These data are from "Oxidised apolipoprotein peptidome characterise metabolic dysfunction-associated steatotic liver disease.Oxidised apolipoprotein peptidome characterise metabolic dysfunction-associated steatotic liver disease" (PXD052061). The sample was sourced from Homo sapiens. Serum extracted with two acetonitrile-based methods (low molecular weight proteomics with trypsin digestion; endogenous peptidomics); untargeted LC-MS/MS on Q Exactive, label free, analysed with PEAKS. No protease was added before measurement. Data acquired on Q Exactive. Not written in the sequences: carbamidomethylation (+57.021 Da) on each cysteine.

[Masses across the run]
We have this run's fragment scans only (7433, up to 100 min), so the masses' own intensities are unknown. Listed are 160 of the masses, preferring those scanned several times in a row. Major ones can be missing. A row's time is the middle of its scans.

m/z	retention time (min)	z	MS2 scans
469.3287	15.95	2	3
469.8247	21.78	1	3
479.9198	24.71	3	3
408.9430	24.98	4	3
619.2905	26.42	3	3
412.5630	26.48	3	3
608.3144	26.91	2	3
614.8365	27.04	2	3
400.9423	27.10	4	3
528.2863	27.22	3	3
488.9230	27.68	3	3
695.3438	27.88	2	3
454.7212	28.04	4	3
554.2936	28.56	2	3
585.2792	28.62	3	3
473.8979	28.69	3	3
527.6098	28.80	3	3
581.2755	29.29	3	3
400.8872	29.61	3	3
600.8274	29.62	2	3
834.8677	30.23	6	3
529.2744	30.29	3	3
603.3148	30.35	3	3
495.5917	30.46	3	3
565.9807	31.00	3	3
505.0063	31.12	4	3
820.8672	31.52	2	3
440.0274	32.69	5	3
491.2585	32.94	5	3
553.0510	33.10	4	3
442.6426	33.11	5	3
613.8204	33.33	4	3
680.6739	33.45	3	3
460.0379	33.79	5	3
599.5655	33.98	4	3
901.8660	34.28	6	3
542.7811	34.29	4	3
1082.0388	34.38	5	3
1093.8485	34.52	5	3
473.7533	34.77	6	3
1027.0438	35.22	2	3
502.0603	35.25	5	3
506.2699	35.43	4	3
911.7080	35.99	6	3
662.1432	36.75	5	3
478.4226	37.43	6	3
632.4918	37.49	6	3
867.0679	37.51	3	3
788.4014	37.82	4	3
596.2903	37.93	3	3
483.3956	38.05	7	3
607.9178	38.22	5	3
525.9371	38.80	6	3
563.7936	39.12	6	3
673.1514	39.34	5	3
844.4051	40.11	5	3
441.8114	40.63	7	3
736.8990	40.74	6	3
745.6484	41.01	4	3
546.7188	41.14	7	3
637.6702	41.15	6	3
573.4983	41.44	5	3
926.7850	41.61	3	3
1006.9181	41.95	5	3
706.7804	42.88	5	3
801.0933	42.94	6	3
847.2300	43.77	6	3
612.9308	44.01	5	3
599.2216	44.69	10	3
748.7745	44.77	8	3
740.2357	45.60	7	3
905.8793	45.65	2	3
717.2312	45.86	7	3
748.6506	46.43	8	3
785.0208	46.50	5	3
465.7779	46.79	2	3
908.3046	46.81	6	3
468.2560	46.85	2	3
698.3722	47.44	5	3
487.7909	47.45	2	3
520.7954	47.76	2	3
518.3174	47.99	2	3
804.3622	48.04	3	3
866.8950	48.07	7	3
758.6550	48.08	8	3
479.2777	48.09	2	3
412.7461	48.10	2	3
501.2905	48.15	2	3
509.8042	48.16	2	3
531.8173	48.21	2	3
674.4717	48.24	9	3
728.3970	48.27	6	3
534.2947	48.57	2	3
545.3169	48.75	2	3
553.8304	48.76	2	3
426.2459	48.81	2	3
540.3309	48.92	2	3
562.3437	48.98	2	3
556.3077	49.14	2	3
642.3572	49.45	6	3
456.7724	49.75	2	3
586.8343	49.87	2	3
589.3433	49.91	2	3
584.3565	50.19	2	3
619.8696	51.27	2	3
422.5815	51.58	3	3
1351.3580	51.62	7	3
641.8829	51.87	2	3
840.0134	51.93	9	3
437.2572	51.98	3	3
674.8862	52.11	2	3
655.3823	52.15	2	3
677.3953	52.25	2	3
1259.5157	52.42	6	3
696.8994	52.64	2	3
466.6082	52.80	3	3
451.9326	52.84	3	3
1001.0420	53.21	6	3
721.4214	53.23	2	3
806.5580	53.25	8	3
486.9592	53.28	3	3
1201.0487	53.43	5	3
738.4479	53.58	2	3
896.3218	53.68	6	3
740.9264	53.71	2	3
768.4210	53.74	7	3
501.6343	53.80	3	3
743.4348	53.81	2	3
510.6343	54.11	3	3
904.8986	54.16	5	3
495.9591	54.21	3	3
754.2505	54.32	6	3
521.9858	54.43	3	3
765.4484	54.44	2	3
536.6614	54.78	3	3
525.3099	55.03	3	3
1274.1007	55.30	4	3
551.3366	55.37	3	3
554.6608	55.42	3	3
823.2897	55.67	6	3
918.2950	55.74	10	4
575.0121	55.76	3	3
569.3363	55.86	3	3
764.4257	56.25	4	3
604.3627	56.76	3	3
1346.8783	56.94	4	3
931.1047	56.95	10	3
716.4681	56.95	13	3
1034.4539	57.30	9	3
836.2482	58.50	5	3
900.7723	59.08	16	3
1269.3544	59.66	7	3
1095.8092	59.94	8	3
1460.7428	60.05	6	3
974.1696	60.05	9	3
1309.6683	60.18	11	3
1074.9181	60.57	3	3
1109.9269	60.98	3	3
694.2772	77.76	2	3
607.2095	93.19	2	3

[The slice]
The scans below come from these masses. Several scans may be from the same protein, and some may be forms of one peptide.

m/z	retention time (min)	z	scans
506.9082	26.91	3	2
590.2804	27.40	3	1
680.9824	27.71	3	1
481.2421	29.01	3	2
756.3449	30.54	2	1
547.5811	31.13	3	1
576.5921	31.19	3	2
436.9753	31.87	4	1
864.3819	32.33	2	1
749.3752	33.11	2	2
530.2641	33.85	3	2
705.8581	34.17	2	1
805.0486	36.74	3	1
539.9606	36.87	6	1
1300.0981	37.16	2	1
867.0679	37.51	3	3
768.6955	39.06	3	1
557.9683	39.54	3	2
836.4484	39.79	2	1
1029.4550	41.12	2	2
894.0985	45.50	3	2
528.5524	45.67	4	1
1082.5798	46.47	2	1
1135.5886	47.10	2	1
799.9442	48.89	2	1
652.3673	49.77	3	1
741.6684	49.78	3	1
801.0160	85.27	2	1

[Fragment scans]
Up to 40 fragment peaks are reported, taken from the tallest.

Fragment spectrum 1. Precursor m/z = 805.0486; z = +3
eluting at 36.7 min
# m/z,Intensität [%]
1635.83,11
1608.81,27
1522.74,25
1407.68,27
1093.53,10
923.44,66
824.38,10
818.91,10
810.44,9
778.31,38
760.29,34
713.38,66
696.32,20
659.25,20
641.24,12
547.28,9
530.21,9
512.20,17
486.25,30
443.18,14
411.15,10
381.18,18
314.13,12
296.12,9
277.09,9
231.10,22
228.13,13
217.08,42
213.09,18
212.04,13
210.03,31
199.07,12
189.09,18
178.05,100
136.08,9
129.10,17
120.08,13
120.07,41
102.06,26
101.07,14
Proposed peptide: VQKEDIPPADLSDQVPDTESET
Estimated probability: 90%
Protein: Complement C3 (C3, P01024)
Matched peaks:
- imm Q, 101.07
- y1-H2O, 102.06
- y1, 120.07
- b2, 228.13
- y2-H2O, 231.10
- int. PDT-H2O, 296.12
- int. PDT, 314.13
- int. PPAD, 381.18
- int. PDTE, 443.18
- int. KEDI, 486.25
- int. PDTES, 530.21
- b10^2+, 547.28
- int. PDTESE, 659.25
- b6, 713.38
- y7-H2O, 760.29
- y7, 778.31
- b7, 810.44
- b15, 1635.83

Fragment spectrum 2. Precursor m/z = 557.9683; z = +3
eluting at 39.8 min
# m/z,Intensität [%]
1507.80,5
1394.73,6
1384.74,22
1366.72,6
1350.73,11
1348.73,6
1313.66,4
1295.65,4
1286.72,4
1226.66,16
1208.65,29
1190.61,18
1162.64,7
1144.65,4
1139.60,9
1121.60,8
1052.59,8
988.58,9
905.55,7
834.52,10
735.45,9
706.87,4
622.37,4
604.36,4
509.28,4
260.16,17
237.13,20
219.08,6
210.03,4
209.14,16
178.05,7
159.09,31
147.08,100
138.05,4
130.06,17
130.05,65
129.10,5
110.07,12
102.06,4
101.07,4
Proposed peptide: HVGSKLIVAM[Oxidation]SSWLQ
Estimated probability: 99%
Protein: Apolipoprotein B-100 (APOB, P04114)
Matched peaks:
- imm H, 110.07
- y1-NH3, 130.05
- y1, 147.08
- imm W, 159.09
- a2, 209.14
- int. AM[Oxidation], 219.08
- b2, 237.13
- y2, 260.16
- b5, 509.28
- b6-H2O, 604.36
- b6, 622.37
- b13^2+, 706.87
- b7, 735.45
- b8, 834.52
- b9, 905.55
- b10, 1052.59
- b12-H2O, 1208.65
- b12, 1226.66
- b13-CH4SO, 1348.73
- b13-H2O, 1394.73
- b14-H2O, 1507.80

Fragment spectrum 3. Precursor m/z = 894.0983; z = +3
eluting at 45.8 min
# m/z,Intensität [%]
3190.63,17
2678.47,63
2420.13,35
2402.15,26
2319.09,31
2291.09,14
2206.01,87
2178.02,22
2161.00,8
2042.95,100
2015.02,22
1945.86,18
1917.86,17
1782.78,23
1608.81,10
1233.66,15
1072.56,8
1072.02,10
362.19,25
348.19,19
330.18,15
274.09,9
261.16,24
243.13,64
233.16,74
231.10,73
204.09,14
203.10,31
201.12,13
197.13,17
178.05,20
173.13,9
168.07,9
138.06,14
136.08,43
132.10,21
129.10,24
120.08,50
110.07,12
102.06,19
Proposed peptide: FISLGEACKKVFLDCCNYITEL
Estimated probability: 90%
Protein: Complement C3 (C3, P01024)
Matched peaks:
- imm E, 102.06
- imm F, 120.08
- y1, 132.10
- imm Y, 136.08
- int. IS-CO, 173.13
- int. IS, 201.12
- int. TE-CO, 203.10
- int. TE, 231.10
- a2, 233.16
- y2-H2O, 243.13
- b2, 261.16
- b3-H2O, 330.18
- b3, 348.19
- y3, 362.19
- b11, 1233.66
- y15-NH3, 1945.86
- b17, 2042.95
- a18, 2178.02
- b18, 2206.01
- a19, 2291.09
- b19, 2319.09
- b20-H2O, 2402.15
- b20, 2420.13

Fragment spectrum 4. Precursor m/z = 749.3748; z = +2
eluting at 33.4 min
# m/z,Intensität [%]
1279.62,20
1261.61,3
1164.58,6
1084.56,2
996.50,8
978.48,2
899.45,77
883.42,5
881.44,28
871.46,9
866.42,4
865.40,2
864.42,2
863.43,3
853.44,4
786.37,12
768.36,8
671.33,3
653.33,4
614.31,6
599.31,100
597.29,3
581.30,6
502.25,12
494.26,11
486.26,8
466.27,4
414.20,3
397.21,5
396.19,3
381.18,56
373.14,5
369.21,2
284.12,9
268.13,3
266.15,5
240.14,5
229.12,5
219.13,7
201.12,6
Proposed peptide: EGVQKEDIPPADLS
Estimated probability: 99%
Protein: Complement C3 (C3, P01024)
Matched peaks:
- y2-H2O, 201.12
- y2, 219.13
- int. DI, 229.12
- int. PPA, 266.15
- b3-H2O, 268.13
- int. PAD, 284.12
- int. PPAD, 381.18
- b4-H2O, 396.19
- int. PADL, 397.21
- b4, 414.20
- int. KEDI, 486.26
- int. PPADL, 494.26
- y5, 502.25
- y6-H2O, 581.30
- y6, 599.31
- b6-H2O, 653.33
- b6, 671.33
- b7-H2O, 768.36
- b7, 786.37
- a8, 871.46
- b8-H2O, 881.44
- b8, 899.45
- b9-H2O, 978.48
- b9, 996.50
- y10, 1084.56
- b12-H2O, 1261.61
- b12, 1279.62

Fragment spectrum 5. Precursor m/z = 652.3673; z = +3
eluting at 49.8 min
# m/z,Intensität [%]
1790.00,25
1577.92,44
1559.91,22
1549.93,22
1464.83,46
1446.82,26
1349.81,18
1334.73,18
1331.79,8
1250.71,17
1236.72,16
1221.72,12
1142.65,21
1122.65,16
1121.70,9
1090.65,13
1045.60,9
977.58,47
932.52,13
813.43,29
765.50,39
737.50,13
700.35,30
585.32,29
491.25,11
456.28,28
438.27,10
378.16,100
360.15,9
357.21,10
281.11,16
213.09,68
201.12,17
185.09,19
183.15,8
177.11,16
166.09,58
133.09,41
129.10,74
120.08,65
Proposed peptide: DLKVEDIPLARITLPDF
Estimated probability: 99%
Protein: Apolipoprotein B-100 (APOB, P04114)
Matched peaks:
- imm F, 120.08
- y1, 166.09
- int. PD-CO, 185.09
- a2, 201.12
- int. PD, 213.09
- y2, 281.11
- b3, 357.21
- y3-H2O, 360.15
- y3, 378.16
- b4-H2O, 438.27
- b4, 456.28
- y4, 491.25
- b5, 585.32
- b6, 700.35
- b7, 813.43
- y8, 932.52
- y9, 1045.60
- y10, 1142.65
- b11, 1250.71
- b13-H2O, 1446.82
- b13, 1464.83
- a14, 1549.93
- b14-H2O, 1559.91
- b14, 1577.92
- b16, 1790.00

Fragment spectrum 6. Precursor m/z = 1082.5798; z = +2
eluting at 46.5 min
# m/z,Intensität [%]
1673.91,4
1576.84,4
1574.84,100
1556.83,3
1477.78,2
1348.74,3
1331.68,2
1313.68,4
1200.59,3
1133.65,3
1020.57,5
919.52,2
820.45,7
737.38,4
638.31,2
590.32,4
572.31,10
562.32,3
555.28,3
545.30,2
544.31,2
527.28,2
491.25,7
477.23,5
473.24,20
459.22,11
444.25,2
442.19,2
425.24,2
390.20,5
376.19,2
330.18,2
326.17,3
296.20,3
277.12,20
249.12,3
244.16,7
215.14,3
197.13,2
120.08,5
Proposed peptide: FEITVPESQLTVSQFTLPK
Estimated probability: 99%
Protein: Apolipoprotein B-100 (APOB, P04114)
Matched peaks:
- imm F, 120.08
- int. VP, 197.13
- int. IT, 215.14
- y2, 244.16
- a2, 249.12
- b2, 277.12
- int. VPE, 326.17
- b3, 390.20
- int. PESQ, 442.19
- b4-H2O, 473.24
- b4, 491.25
- int. PESQL, 555.28
- a5, 562.32
- b5-H2O, 572.31
- b5, 590.32
- y7, 820.45
- y8, 919.52
- y9, 1020.57
- y10, 1133.65
- y12, 1348.74
- y13, 1477.78
- y14-H2O, 1556.83
- y14, 1574.84
- y15, 1673.91

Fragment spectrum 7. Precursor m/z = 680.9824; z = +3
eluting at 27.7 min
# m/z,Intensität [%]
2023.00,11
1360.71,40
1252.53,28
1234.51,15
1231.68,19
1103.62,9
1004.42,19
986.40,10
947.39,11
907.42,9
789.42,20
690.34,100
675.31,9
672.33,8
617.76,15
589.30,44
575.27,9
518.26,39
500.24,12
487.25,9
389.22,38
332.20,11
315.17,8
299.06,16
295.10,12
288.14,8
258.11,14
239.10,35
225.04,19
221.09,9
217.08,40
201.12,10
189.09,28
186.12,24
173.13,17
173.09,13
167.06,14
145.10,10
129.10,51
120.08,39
Proposed peptide: SEETKENEGFTVTAEGKGQ
Estimated probability: 99%
Protein: Complement C3 (C3, P01024)
Matched peaks:
- imm F, 120.08
- int. TA-CO, 145.10
- int. TA, 173.09
- int. TV-CO, 173.13
- int. GK, 186.12
- a2, 189.09
- int. TV, 201.12
- b2, 217.08
- int. AEG, 258.11
- b5^2+, 288.14
- y3-NH3, 315.17
- y3, 332.20
- y4, 389.22
- y5-H2O, 500.24
- y5, 518.26
- b5, 575.27
- y6, 589.30
- b11-H2O^2+, 617.76
- y7-H2O, 672.33
- prec-NH3^3+, 675.31
- y7, 690.34
- y8, 789.42
- b8, 947.39
- b9-H2O, 986.40
- b9, 1004.42
- b11-H2O, 1234.51
- b11, 1252.53

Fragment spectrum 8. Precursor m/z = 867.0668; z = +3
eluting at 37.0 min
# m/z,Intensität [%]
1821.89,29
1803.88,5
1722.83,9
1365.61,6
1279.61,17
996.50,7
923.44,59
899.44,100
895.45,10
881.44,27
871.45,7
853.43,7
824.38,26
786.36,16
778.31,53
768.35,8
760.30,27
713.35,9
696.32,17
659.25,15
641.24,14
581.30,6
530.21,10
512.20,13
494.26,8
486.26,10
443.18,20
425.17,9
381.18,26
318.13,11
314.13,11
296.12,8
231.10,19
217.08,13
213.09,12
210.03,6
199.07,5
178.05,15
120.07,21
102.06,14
Relative to scan 1, this peptide measures about 186.05 Da heavier. The peaks in common include scan 1's y1 and y7. Moved by the same mass: that scan's b6 to 899.44 (b8 here), b7 to 996.50 (b9 here), b15 to 1821.89 (b17 here).
Proposed peptide: EGVQKEDIPPADLSDQVPDTESET
Estimated probability: 90%
Protein: Complement C3 (C3, P01024)
Matched peaks:
- a1, 102.06
- y1, 120.07
- int. DT-H2O, 199.07
- int. PD, 213.09
- int. DT, 217.08
- y2-H2O, 231.10
- int. PDT-H2O, 296.12
- int. PDT, 314.13
- y3-H2O, 318.13
- int. PPAD, 381.18
- int. PDTE, 443.18
- int. KEDI, 486.26
- int. PPADL, 494.26
- int. PDTES, 530.21
- int. PPADLS, 581.30
- int. PDTESE, 659.25
- y7-H2O, 760.30
- b7-H2O, 768.35
- y7, 778.31
- b7, 786.36
- a8, 871.45
- b8-H2O, 881.44
- b8, 899.44
- b9, 996.50
- b12, 1279.61
- b16, 1722.83
- b17-H2O, 1803.88
- b17, 1821.89

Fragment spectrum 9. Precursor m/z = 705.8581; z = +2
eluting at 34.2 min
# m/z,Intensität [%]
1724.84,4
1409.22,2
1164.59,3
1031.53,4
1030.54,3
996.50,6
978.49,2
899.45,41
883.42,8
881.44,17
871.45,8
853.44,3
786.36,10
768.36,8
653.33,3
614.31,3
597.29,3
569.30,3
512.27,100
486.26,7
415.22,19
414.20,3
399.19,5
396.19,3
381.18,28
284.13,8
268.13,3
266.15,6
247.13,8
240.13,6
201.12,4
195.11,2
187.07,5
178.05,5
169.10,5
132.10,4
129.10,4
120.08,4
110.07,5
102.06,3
Relative to scan 4, the neutral mass is about 87.03 Da lighter. Shared peaks include that scan's b4, b7, b8 and b9. Shifted by that mass: scan 4's y2 to 132.10 (y1 here), y5 to 415.22 (y4 here), y6 to 512.27 (y5 here).
Proposed peptide: EGVQKEDIPPADL
Estimated probability: 99%
Protein: Complement C3 (C3, P01024)
Matched peaks:
- a1, 102.06
- y1, 132.10
- int. PA, 169.10
- b2, 187.07
- int. PP, 195.11
- y2, 247.13
- int. PPA, 266.15
- b3-H2O, 268.13
- int. PAD, 284.13
- int. PPAD, 381.18
- b4-H2O, 396.19
- b4, 414.20
- y4, 415.22
- int. KEDI, 486.26
- y5, 512.27
- b6-H2O, 653.33
- b7-H2O, 768.36
- b7, 786.36
- a8, 871.45
- b8-H2O, 881.44
- b8, 899.45
- b9-H2O, 978.49
- b9, 996.50
- b11, 1164.59

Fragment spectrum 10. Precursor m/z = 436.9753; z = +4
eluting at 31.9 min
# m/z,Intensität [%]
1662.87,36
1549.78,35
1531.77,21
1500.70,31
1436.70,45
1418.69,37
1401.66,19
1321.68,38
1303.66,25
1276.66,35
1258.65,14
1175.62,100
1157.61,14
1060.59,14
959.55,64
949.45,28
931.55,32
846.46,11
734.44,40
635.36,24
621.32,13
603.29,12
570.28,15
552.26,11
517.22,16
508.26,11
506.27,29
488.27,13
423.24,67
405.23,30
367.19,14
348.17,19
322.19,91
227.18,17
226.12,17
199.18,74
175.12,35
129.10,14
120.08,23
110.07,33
Proposed peptide: LLDHRVPQTDM[Oxidation]TFR
Estimated probability: 99%
Protein: Apolipoprotein B-100 (APOB, P04114)
Matched peaks:
- imm H, 110.07
- imm F, 120.08
- y1, 175.12
- a2, 199.18
- int. PQ, 226.12
- b2, 227.18
- y2, 322.19
- y3-H2O, 405.23
- y3, 423.24
- y4-CH4SO, 506.27
- int. DHRV, 508.26
- y4-H2O, 552.26
- y4, 570.28
- b5, 635.36
- b6, 734.44
- a8, 931.55
- b8, 959.55
- b9, 1060.59
- b10-H2O, 1157.61
- b10, 1175.62
- b11-CH4SO, 1258.65
- y12-H2O, 1500.70

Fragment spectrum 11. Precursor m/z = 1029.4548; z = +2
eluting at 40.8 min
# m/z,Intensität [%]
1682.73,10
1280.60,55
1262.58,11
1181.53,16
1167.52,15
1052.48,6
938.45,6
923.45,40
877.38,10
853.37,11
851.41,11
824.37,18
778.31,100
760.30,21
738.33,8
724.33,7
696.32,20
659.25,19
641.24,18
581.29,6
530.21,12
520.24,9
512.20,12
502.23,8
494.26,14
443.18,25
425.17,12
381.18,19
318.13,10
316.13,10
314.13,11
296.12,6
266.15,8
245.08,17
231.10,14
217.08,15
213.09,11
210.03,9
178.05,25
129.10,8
Against scan 8, this peptide measures about 541.28 Da lighter. The peaks in common include that scan's y7. Shifted by that mass: scan 8's b7 to 245.08 (b2 here), b12 to 738.33 (b7 here), b16 to 1181.53 (b11 here), b17 to 1280.60 (b12 here).
Proposed peptide: EDIPPADLSDQVPDTESET
Estimated probability: 90%
Protein: Complement C3 (C3, P01024)
Matched peaks:
- int. PD, 213.09
- a2, 217.08
- y2-H2O, 231.10
- b2, 245.08
- int. PPA, 266.15
- int. PDT-H2O, 296.12
- int. PDT, 314.13
- y3-H2O, 318.13
- int. PPAD, 381.18
- int. PDTE, 443.18
- int. PPADL, 494.26
- int. PDTES, 530.21
- int. PPADLS, 581.29
- int. PDTESE, 659.25
- b7, 738.33
- y7-H2O, 760.30
- y7, 778.31
- b8, 851.41
- y8, 877.38
- b9, 938.45
- b11, 1181.53
- b12-H2O, 1262.58
- b12, 1280.60
- y16-H2O, 1682.73

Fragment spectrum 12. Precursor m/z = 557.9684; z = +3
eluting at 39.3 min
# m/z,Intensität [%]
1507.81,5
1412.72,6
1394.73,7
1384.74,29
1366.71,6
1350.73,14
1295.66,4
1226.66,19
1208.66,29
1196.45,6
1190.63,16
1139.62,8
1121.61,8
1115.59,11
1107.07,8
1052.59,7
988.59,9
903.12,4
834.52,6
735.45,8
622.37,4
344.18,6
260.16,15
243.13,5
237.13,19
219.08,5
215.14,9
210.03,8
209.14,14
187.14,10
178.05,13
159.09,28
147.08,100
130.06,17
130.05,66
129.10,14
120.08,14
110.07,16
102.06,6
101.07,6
Same precursor as scan 2. The peaks in common include that scan's b2, b6, b7, b8, b10, b12, y1 and y2.
Proposed peptide: HVGSKLIVAM[Oxidation]SSWLQ
Estimated probability: 99%
Protein: Apolipoprotein B-100 (APOB, P04114)
Matched peaks:
- imm H, 110.07
- y1-NH3, 130.05
- y1, 147.08
- imm W, 159.09
- a2, 209.14
- int. AM[Oxidation], 219.08
- b2, 237.13
- y2-NH3, 243.13
- y2, 260.16
- b6, 622.37
- b7, 735.45
- b8, 834.52
- b10-CH4SO, 988.59
- b10, 1052.59
- b11-H2O, 1121.61
- b11, 1139.62
- b12-H2O, 1208.66
- b12, 1226.66
- a13, 1384.74
- b13-H2O, 1394.73
- b13, 1412.72
- b14-H2O, 1507.81

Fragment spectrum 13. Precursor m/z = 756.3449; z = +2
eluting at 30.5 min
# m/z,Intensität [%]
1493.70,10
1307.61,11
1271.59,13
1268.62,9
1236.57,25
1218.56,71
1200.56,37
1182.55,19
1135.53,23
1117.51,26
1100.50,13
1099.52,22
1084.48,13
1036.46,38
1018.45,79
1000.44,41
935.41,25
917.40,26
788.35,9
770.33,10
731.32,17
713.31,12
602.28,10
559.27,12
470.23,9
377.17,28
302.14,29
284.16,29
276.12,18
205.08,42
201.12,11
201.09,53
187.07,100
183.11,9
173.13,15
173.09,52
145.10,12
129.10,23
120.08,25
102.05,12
Proposed peptide: ETKENEGFTVTAEG
Estimated probability: 99%
Protein: Complement C3 (C3, P01024)
Matched peaks:
- a1, 102.05
- imm F, 120.08
- int. TA-CO, 145.10
- int. TA, 173.09
- int. TV-CO, 173.13
- int. TV-H2O, 183.11
- y2-H2O, 187.07
- int. AE, 201.09
- int. TV, 201.12
- y2, 205.08
- y3, 276.12
- int. TAE, 302.14
- y4, 377.17
- b4-H2O, 470.23
- y6-H2O, 559.27
- b5, 602.28
- b6-H2O, 713.31
- b6, 731.32
- b7-H2O, 770.33
- b7, 788.35
- b8-H2O, 917.40
- b8, 935.41
- b9-H2O, 1018.45
- b9, 1036.46
- b10-H2O, 1117.51
- b10, 1135.53
- b11-H2O, 1218.56
- b11, 1236.57
- b12, 1307.61

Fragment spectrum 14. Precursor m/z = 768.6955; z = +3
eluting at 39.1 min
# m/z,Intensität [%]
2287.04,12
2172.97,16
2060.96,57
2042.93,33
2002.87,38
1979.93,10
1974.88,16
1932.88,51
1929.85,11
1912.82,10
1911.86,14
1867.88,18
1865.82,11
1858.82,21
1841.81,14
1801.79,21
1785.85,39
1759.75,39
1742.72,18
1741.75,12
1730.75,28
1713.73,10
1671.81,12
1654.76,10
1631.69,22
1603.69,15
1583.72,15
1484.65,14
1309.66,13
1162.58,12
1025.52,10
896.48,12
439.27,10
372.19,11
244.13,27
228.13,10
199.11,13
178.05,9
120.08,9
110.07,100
Proposed peptide: SGVQM[Oxidation]NTNFFHESGLEAHVAL
Estimated probability: 99%
Protein: Apolipoprotein B-100 (APOB, P04114)
Matched peaks:
- imm H, 110.07
- imm F, 120.08
- int. VQ, 228.13
- b3, 244.13
- b4, 372.19
- y4, 439.27
- y9, 896.48
- y10, 1025.52
- y11, 1162.58
- y12, 1309.66
- y15, 1671.81
- y16, 1785.85
- b17, 1865.82
- y17, 1932.88
- a18, 1974.88
- b18, 2002.87
- y18-H2O, 2042.93
- y18, 2060.96
- b20, 2172.97

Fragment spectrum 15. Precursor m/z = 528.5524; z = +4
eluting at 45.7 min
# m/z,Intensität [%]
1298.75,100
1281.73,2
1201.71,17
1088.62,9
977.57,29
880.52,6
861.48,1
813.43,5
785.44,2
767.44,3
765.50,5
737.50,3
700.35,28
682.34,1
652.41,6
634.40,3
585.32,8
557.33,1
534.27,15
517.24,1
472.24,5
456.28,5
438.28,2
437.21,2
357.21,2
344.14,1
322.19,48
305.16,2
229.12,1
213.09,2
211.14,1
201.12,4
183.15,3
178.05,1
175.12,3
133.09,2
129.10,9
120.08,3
Compared with scan 5, this peptide measures about 156.10 Da heavier. The peaks in common include that scan's b3, b4, b5, b6 and b7. Shifted by that mass: that scan's y1 to 322.19 (y2 here), y2 to 437.21 (y3 here), y3 to 534.27 (y4 here), y8 to 1088.62 (y9 here), y9 to 1201.71 (y10 here).
Proposed peptide: DLKVEDIPLARITLPDFR
Estimated probability: 99%
Protein: Apolipoprotein B-100 (APOB, P04114)
Matched peaks:
- imm F, 120.08
- y1, 175.12
- int. IP-CO, 183.15
- a2, 201.12
- int. IP, 211.14
- int. PD, 213.09
- b2, 229.12
- y2-NH3, 305.16
- y2, 322.19
- int. VED, 344.14
- b3, 357.21
- y3, 437.21
- b4-H2O, 438.28
- b4, 456.28
- int. KVED, 472.24
- y4-NH3, 517.24
- y4, 534.27
- a5, 557.33
- b5, 585.32
- int. PLARIT, 652.41
- b6-H2O, 682.34
- b6, 700.35
- a7, 785.44
- b7, 813.43
- y7, 861.48
- y9, 1088.62
- y10, 1201.71
- y11-NH3, 1281.73
- y11, 1298.75

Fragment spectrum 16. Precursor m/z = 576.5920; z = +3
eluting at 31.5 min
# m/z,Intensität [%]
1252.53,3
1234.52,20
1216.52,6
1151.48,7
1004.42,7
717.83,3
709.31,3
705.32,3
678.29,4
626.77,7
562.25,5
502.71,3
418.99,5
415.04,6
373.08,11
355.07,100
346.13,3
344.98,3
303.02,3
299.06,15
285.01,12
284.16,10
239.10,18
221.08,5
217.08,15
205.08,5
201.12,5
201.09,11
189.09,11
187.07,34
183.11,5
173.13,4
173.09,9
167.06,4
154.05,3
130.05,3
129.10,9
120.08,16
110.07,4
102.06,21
Compared with scan 13, this peptide measures about 216.08 Da heavier. Shared peaks include that scan's y2. Shifted by that mass: that scan's b7 to 1004.42 (b9 here), b8 to 1151.48 (b10 here), b9 to 1252.53 (b11 here).
Proposed peptide: SEETKENEGFTVTAEG
Estimated probability: 90%
Protein: Complement C3 (C3, P01024)
Matched peaks:
- imm E, 102.06
- imm F, 120.08
- y2-H2O, 187.07
- a2, 189.09
- y2, 205.08
- b2, 217.08
- b3, 346.13
- b9^2+, 502.71
- b11^2+, 626.77
- b13-H2O^2+, 717.83
- b9, 1004.42
- b10, 1151.48
- b11-H2O, 1234.52
- b11, 1252.53

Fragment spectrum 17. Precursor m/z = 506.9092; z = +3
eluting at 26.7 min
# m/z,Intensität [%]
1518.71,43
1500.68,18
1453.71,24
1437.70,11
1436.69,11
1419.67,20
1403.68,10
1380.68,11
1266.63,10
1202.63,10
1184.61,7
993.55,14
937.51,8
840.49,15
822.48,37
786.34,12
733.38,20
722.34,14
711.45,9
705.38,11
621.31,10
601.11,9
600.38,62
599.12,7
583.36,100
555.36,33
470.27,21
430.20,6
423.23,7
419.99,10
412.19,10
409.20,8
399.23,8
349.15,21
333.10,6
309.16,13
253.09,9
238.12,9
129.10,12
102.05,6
Relative to scan 10, this peptide measures about 226.17 Da lighter. The peaks in common include that scan's y3. Moved by the same mass: scan 10's b5 to 409.20 (b3 here), b8 to 733.38 (b6 here).
Proposed peptide: DHRVPQTDM[Oxidation]TFR
Estimated probability: 90%
Protein: Apolipoprotein B-100 (APOB, P04114)
Matched peaks:
- b2, 253.09
- b3, 409.20
- y3, 423.23
- a6, 705.38
- y6-CH4SO, 722.34
- b6, 733.38
- y6, 786.34
- y10-CH4SO, 1202.63
- y10, 1266.63
- y11, 1403.68
- prec, 1518.71

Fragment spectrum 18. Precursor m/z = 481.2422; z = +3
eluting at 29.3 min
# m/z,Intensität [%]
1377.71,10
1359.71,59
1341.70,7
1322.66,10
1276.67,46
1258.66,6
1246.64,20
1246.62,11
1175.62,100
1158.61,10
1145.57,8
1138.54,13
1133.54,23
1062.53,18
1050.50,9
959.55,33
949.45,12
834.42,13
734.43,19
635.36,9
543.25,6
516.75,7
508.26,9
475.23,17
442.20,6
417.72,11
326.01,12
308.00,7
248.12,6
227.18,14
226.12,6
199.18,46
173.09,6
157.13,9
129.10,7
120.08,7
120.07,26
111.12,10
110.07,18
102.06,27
Against scan 10, this peptide measures about 303.17 Da lighter. Shared peaks include that scan's b2, b5, b6, b8 and b10. Moved by the same mass: that scan's y3 to 120.07 (y1 here).
Proposed peptide: LLDHRVPQTDM[Oxidation]T
Estimated probability: 90%
Protein: Apolipoprotein B-100 (APOB, P04114)
Matched peaks:
- y1-H2O, 102.06
- imm H, 110.07
- y1, 120.07
- a2, 199.18
- int. PQ, 226.12
- b2, 227.18
- int. PQTD, 442.20
- prec-H2O^3+, 475.23
- int. DHRV, 508.26
- b5, 635.36
- b6, 734.43
- b8, 959.55
- b10-NH3, 1158.61
- b10, 1175.62
- b11-CH4SO, 1258.66
- b11, 1322.66

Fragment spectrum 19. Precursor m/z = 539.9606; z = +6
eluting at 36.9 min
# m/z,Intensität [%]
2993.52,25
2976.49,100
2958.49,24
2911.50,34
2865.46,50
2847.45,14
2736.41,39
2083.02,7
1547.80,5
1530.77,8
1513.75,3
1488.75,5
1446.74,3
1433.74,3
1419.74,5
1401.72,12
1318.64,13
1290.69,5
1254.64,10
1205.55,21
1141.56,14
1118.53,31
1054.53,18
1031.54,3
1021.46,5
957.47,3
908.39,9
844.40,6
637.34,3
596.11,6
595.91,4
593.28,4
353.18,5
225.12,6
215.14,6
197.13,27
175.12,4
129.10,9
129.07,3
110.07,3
Proposed peptide: unknown

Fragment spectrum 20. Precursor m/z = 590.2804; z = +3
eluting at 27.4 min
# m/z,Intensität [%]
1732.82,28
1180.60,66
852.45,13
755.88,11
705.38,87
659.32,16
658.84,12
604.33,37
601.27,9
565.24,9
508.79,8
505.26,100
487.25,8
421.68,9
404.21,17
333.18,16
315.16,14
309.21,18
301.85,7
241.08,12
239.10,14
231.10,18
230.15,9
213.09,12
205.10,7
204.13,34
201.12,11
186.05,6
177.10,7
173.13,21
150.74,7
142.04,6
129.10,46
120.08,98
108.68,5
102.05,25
Proposed peptide: EETKENEGFTVTAEGK
Estimated probability: 99%
Protein: Complement C3 (C3, P01024)
Matched peaks:
- a1, 102.05
- imm F, 120.08
- y1-H2O, 129.10
- int. TV-CO, 173.13
- int. GF-CO, 177.10
- int. TV, 201.12
- y2, 204.13
- int. GF, 205.10
- int. TK, 230.15
- a2, 231.10
- b2-H2O, 241.08
- y3-H2O, 315.16
- y3, 333.18
- y4, 404.21
- b7-H2O^2+, 421.68
- y5-H2O, 487.25
- y5, 505.26
- y6, 604.33
- y7, 705.38
- y14^2+, 755.88
- y8, 852.45

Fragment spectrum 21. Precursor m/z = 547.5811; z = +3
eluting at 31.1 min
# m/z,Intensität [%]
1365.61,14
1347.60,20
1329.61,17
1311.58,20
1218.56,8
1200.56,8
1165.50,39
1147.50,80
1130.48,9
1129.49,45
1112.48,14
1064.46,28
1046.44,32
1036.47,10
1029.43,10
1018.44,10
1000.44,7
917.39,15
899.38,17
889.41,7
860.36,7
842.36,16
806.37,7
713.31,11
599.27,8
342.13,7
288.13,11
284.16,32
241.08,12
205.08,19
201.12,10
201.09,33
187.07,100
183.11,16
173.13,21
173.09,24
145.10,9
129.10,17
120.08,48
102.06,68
Compared with scan 16, the neutral mass is about 87.03 Da lighter. The peaks in common include that scan's y2. Moved by the same mass: that scan's b9 to 917.39 (b8 here), b10 to 1064.46 (b9 here), b11 to 1165.50 (b10 here).
Proposed peptide: EETKENEGFTVTAEG
Estimated probability: 90%
Protein: Complement C3 (C3, P01024)
Matched peaks:
- a1, 102.06
- imm F, 120.08
- int. TA-CO, 145.10
- int. TA, 173.09
- int. TV-CO, 173.13
- int. TV-H2O, 183.11
- y2-H2O, 187.07
- int. AE, 201.09
- int. TV, 201.12
- y2, 205.08
- b2-H2O, 241.08
- b3-H2O, 342.13
- b5-H2O, 599.27
- b6-H2O, 713.31
- b7-H2O, 842.36
- b7, 860.36
- b8-H2O, 899.38
- b8, 917.39
- a9, 1036.47
- b9-H2O, 1046.44
- b9, 1064.46
- b10-H2O, 1147.50
- b10, 1165.50
- b12-H2O, 1347.60
- b12, 1365.61

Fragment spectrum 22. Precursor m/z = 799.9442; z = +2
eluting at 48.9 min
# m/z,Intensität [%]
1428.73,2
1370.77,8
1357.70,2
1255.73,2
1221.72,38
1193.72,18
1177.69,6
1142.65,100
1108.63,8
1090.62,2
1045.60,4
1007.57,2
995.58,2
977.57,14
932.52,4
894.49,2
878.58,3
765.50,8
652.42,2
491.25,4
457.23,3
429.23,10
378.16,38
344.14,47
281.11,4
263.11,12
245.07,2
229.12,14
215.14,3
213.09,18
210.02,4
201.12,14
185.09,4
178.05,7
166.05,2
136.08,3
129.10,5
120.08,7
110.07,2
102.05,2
Compared with scan 5, the neutral mass is about 356.21 Da lighter. Recurring here: scan 5's y2, y3, y4, y8, y9 and y10. Shifted by that mass: that scan's b5 to 229.12 (b2 here), b6 to 344.14 (b3 here), b7 to 457.23 (b4 here), b11 to 894.49 (b8 here), b13 to 1108.63 (b10 here).
Proposed peptide: VEDIPLARITLPDF
Estimated probability: 99%
Protein: Apolipoprotein B-100 (APOB, P04114)
Matched peaks:
- imm E, 102.05
- imm F, 120.08
- int. PD-CO, 185.09
- a2, 201.12
- int. PD, 213.09
- int. IT, 215.14
- b2, 229.12
- int. ED, 245.07
- y2-H2O, 263.11
- y2, 281.11
- b3, 344.14
- y3, 378.16
- a4, 429.23
- b4, 457.23
- y4, 491.25
- int. PLARIT, 652.42
- b8, 894.49
- y8, 932.52
- y9, 1045.60
- b10-H2O, 1090.62
- b10, 1108.63
- y10, 1142.65
- a11, 1193.72
- b11, 1221.72
- y11, 1255.73
- y12, 1370.77

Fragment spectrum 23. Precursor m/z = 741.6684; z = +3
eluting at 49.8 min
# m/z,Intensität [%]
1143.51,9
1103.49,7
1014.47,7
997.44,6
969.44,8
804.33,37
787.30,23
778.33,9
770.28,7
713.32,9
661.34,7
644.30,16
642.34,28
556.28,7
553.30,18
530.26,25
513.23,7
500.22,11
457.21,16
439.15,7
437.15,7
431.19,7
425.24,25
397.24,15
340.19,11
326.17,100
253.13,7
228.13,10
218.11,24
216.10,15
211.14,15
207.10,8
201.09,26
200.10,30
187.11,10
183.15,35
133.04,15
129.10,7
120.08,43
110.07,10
Proposed peptide: TNTNVNCPIECFMPLDVQA
Estimated probability: 99%
Protein: Fibronectin (FN1, P02751)
Matched peaks:
- imm F, 120.08
- imm C(cam), 133.04
- y2-H2O, 200.10
- y2-NH3, 201.09
- b2, 216.10
- y2, 218.11
- int. PLD, 326.17
- int. PIE, 340.19
- int. PLDV, 425.24
- b4, 431.19
- int. ECF, 437.15
- int. CFM, 439.15
- int. MPLD, 457.21
- int. CPIE, 500.22
- b5-NH3, 513.23
- b5, 530.26
- int. PLDVQ, 553.30
- y6, 642.34
- b6, 644.30
- int. PIECFM, 778.33
- b7-NH3, 787.30
- b7, 804.33
- b9-NH3, 997.44
- b9, 1014.47
- b10, 1143.51

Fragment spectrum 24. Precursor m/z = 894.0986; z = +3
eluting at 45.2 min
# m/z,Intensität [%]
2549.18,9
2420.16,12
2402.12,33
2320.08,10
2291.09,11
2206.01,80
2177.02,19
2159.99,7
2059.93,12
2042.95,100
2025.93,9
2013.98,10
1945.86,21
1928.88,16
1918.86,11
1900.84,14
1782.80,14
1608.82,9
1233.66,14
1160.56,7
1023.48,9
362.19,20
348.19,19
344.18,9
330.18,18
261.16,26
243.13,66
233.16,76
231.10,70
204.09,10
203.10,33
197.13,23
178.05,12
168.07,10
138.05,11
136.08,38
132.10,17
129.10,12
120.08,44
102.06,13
Same precursor as scan 3. The peaks in common include that scan's b2, b3, b11, b17, b18, b20, y1 and y3.
Proposed peptide: FISLGEACKKVFLDCCNYITEL
Estimated probability: 90%
Protein: Complement C3 (C3, P01024)
Matched peaks:
- imm E, 102.06
- imm F, 120.08
- y1, 132.10
- imm Y, 136.08
- int. TE-CO, 203.10
- int. TE, 231.10
- a2, 233.16
- y2-H2O, 243.13
- b2, 261.16
- b3-H2O, 330.18
- y3-H2O, 344.18
- b3, 348.19
- y3, 362.19
- b11, 1233.66
- b14, 1608.82
- b16, 1928.88
- y15-NH3, 1945.86
- b17-NH3, 2025.93
- b17, 2042.95
- b18, 2206.01
- b20-H2O, 2402.12
- b20, 2420.16
- b21, 2549.18

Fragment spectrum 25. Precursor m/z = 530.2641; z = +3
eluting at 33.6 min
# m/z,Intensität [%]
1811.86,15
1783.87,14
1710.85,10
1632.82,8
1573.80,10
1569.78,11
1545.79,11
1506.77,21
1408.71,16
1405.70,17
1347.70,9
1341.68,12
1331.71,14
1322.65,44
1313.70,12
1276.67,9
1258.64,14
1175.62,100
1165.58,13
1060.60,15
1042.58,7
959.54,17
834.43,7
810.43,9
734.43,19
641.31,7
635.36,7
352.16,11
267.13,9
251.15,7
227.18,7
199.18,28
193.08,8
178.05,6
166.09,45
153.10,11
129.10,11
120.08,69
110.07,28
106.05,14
Compared with scan 18, the neutral mass is about 147.07 Da heavier. Shared peaks include that scan's b2, b5, b6, b8, b10 and b11. Shifted by that mass: that scan's y1 to 267.13 (y2 here).
Proposed peptide: LLDHRVPQTDM[Oxidation]TF
Estimated probability: 99%
Protein: Apolipoprotein B-100 (APOB, P04114)
Matched peaks:
- imm H, 110.07
- imm F, 120.08
- y1, 166.09
- a2, 199.18
- b2, 227.18
- y2, 267.13
- b5, 635.36
- b6, 734.43
- b8, 959.54
- b9-H2O, 1042.58
- b9, 1060.60
- b10, 1175.62
- b11, 1322.65
- b12-H2O, 1405.70

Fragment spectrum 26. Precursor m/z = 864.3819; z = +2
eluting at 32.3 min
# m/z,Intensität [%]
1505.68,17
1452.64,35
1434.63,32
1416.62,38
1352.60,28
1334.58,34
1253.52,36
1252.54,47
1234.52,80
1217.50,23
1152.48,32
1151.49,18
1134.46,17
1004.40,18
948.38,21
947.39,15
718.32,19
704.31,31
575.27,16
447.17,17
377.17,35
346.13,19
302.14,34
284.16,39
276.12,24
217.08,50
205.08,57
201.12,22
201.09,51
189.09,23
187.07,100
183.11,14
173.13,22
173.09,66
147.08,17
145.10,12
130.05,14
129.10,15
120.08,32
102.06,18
The same neutral mass as scan 16, at another charge. Recurring here: scan 16's b2, b3, b9, b10, b11 and y2.
Proposed peptide: SEETKENEGFTVTAEG
Estimated probability: 99%
Protein: Complement C3 (C3, P01024)
Matched peaks:
- imm E, 102.06
- imm F, 120.08
- int. TA-CO, 145.10
- int. TA, 173.09
- int. TV-CO, 173.13
- int. TV-H2O, 183.11
- y2-H2O, 187.07
- a2, 189.09
- int. AE, 201.09
- int. TV, 201.12
- y2, 205.08
- b2, 217.08
- y3, 276.12
- int. TAE, 302.14
- b3, 346.13
- y4, 377.17
- b4, 447.17
- b5, 575.27
- b6, 704.31
- b13-NH3^2+, 718.32
- b8, 947.39
- b9, 1004.40
- b10-NH3, 1134.46
- b10, 1151.49
- b11-H2O, 1234.52
- b11, 1252.54
- b12-NH3, 1334.58
- b13-H2O, 1434.63
- b13, 1452.64
- b14-H2O, 1505.68

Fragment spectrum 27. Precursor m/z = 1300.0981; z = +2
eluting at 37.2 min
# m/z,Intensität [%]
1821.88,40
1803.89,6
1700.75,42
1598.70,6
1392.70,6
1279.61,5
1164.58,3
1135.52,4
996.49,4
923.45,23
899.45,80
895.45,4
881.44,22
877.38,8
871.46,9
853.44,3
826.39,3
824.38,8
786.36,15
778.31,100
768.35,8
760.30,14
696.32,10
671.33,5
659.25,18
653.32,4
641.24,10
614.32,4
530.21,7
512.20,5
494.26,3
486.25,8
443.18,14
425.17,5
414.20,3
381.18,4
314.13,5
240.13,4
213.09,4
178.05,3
Same neutral mass as scan 8, at another charge and at about the same time. The peaks in common include that scan's b7, b8, b9, b12, b17 and y7.
Proposed peptide: EGVQKEDIPPADLSDQVPDTESET
Estimated probability: 90%
Protein: Complement C3 (C3, P01024)
Matched peaks:
- int. PD, 213.09
- int. PDT, 314.13
- int. PPAD, 381.18
- b4, 414.20
- int. PDTE, 443.18
- int. KEDI, 486.25
- int. PPADL, 494.26
- int. PDTES, 530.21
- b6-H2O, 653.32
- int. PDTESE, 659.25
- b6, 671.33
- y7-H2O, 760.30
- b7-H2O, 768.35
- y7, 778.31
- b7, 786.36
- a8, 871.46
- y8, 877.38
- b8-H2O, 881.44
- b8, 899.45
- b9, 996.49
- b11, 1164.58
- b12, 1279.61
- b13, 1392.70
- y16, 1700.75
- b17-H2O, 1803.89
- b17, 1821.88

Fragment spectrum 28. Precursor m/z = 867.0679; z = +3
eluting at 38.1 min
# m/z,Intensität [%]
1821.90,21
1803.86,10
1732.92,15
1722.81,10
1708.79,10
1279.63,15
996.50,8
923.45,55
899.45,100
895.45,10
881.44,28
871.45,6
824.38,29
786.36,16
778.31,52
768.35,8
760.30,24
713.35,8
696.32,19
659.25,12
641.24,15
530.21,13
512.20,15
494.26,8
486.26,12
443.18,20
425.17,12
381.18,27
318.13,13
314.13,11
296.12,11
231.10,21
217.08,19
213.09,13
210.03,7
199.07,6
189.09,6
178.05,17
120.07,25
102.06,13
Same neutral mass as scan 27, at another charge. Recurring here: that scan's b7, b8, b9, b12, b17 and y7.
Proposed peptide: EGVQKEDIPPADLSDQVPDTESET
Estimated probability: 90%
Protein: Complement C3 (C3, P01024)
Matched peaks:
- a1, 102.06
- y1, 120.07
- int. DT-CO, 189.09
- int. DT-H2O, 199.07
- int. PD, 213.09
- int. DT, 217.08
- y2-H2O, 231.10
- int. PDT-H2O, 296.12
- int. PDT, 314.13
- y3-H2O, 318.13
- int. PPAD, 381.18
- int. PDTE, 443.18
- int. KEDI, 486.26
- int. PPADL, 494.26
- int. PDTES, 530.21
- int. PDTESE, 659.25
- y7-H2O, 760.30
- b7-H2O, 768.35
- y7, 778.31
- b7, 786.36
- a8, 871.45
- b8-H2O, 881.44
- b8, 899.45
- b9, 996.50
- b12, 1279.63
- b16, 1722.81
- b17-H2O, 1803.86
- b17, 1821.90

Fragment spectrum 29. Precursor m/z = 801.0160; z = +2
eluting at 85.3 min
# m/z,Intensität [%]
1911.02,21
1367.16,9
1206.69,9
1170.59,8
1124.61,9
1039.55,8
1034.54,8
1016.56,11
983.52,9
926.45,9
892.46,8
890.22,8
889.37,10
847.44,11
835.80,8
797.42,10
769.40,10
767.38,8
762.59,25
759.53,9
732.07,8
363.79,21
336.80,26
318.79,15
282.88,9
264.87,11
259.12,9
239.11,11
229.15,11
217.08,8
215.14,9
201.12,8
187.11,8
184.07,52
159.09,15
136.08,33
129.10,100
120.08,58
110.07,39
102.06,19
Proposed peptide: unknown

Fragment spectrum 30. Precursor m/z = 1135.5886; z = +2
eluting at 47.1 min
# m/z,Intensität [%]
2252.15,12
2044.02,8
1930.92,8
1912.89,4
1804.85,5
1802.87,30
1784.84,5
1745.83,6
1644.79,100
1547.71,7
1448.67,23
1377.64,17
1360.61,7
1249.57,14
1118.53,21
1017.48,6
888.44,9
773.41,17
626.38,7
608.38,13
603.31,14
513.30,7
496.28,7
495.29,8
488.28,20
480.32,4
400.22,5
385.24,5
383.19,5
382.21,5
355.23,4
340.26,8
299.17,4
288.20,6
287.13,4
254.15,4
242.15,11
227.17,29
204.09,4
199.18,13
Proposed peptide: ILLQGTPVAQMTEDAVDAERL
Estimated probability: 99%
Protein: Complement C3 (C3, P01024)
Matched peaks:
- a2, 199.18
- b2, 227.17
- int. LQ, 242.15
- int. QGT, 287.13
- y2, 288.20
- int. LQG, 299.17
- b3, 340.26
- int. LLQ, 355.23
- y3-NH3, 400.22
- y4, 488.28
- y5, 603.31
- b6-H2O, 608.38
- b6, 626.38
- y7, 773.41
- y8, 888.44
- y9, 1017.48
- y10, 1118.53
- y11, 1249.57
- y12-NH3, 1360.61
- y12, 1377.64
- y13, 1448.67
- y15, 1644.79
- y16, 1745.83
- y17-H2O, 1784.84
- y17, 1802.87
- y18-H2O, 1912.89
- y18, 1930.92
- y19, 2044.02

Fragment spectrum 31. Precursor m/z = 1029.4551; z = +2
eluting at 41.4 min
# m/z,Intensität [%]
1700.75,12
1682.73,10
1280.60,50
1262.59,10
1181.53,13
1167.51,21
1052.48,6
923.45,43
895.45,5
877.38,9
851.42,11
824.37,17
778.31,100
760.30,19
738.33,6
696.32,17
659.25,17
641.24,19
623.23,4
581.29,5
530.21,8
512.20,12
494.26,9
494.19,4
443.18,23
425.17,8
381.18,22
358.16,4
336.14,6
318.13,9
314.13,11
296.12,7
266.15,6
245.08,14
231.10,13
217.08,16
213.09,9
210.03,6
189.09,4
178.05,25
Same precursor as scan 11. The peaks in common include scan 11's b2, b7, b8, b11, b12, y7 and y8.
Proposed peptide: EDIPPADLSDQVPDTESET
Estimated probability: 90%
Protein: Complement C3 (C3, P01024)
Matched peaks:
- int. PD, 213.09
- a2, 217.08
- y2-H2O, 231.10
- b2, 245.08
- int. PPA, 266.15
- int. PDT-H2O, 296.12
- int. PDT, 314.13
- y3-H2O, 318.13
- y3, 336.14
- b3, 358.16
- int. PPAD, 381.18
- int. PDTE, 443.18
- int. PPADL, 494.26
- int. PDTES, 530.21
- int. PPADLS, 581.29
- int. PDTESE, 659.25
- b7, 738.33
- y7-H2O, 760.30
- y7, 778.31
- b8, 851.42
- y8, 877.38
- b11, 1181.53
- b12-H2O, 1262.59
- b12, 1280.60
- y16-H2O, 1682.73
- y16, 1700.75

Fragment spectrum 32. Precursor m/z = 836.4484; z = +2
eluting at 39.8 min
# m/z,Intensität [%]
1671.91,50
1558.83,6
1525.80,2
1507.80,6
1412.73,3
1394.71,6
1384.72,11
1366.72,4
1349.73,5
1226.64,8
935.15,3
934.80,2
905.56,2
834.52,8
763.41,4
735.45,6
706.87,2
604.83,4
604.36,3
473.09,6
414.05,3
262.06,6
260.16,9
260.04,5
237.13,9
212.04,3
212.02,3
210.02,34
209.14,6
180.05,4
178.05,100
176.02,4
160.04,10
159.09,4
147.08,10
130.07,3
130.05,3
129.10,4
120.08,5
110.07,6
The same neutral mass as scan 2, at another charge and at about the same time. Recurring here: that scan's b2, b7, b8, b9, b13^2+, y1 and y2.
Proposed peptide: HVGSKLIVAM[Oxidation]SSWLQ
Estimated probability: 99%
Protein: Apolipoprotein B-100 (APOB, P04114)
Matched peaks:
- imm H, 110.07
- y1-NH3, 130.05
- y1, 147.08
- imm W, 159.09
- a2, 209.14
- b2, 237.13
- y2, 260.16
- b6-H2O, 604.36
- b12-H2O^2+, 604.83
- b13^2+, 706.87
- b7, 735.45
- b14^2+, 763.41
- b8, 834.52
- b9, 905.56
- b13-H2O, 1394.71
- b13, 1412.73
- b14-H2O, 1507.80

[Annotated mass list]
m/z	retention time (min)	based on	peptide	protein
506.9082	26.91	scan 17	DHRVPQTDM[Oxidation]TFR	APOB
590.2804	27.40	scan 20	EETKENEGFTVTAEGK	C3
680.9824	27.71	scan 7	SEETKENEGFTVTAEGKGQ	C3
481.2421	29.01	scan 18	LLDHRVPQTDM[Oxidation]T	APOB
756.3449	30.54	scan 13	ETKENEGFTVTAEG	C3
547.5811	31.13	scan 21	EETKENEGFTVTAEG	C3
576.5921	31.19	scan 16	SEETKENEGFTVTAEG	C3
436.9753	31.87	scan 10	LLDHRVPQTDM[Oxidation]TFR	APOB
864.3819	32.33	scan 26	SEETKENEGFTVTAEG	C3
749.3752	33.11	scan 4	EGVQKEDIPPADLS	C3
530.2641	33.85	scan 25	LLDHRVPQTDM[Oxidation]TF	APOB
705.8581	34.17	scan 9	EGVQKEDIPPADL	C3
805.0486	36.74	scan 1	VQKEDIPPADLSDQVPDTESET	C3
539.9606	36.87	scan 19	no label	-
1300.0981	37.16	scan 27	EGVQKEDIPPADLSDQVPDTESET	C3
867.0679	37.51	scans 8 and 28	EGVQKEDIPPADLSDQVPDTESET	C3
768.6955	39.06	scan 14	SGVQM[Oxidation]NTNFFHESGLEAHVAL	APOB
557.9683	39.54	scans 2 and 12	HVGSKLIVAM[Oxidation]SSWLQ	APOB
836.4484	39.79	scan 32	HVGSKLIVAM[Oxidation]SSWLQ	APOB
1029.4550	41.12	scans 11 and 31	EDIPPADLSDQVPDTESET	C3
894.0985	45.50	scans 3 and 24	FISLGEACKKVFLDCCNYITEL	C3
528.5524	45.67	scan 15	DLKVEDIPLARITLPDFR	APOB
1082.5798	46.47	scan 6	FEITVPESQLTVSQFTLPK	APOB
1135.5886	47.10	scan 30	ILLQGTPVAQMTEDAVDAERL	C3
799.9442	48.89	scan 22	VEDIPLARITLPDF	APOB
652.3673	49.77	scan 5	DLKVEDIPLARITLPDF	APOB
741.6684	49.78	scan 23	TNTNVNCPIECFMPLDVQA	FN1
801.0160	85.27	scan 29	no label	-

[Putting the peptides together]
- Scans 1, 3, 4, 7, 8, 9, 11, 13, 16, 20, 21, 24, 26, 27, 28, 30 and 31: 12 peptides of Complement C3 (C3, P01024). These scans cover residues 713-734, 955-978, 980-1000 and 1321-1339 of its 1663 residues.
- Scans 2, 5, 6, 10, 12, 14, 15, 17, 18, 22, 25 and 32: 10 peptides of Apolipoprotein B-100 (APOB, P04114). These scans cover residues 897-917, 1211-1239, 2695-2712 and 3811-3829 of its 4563 residues.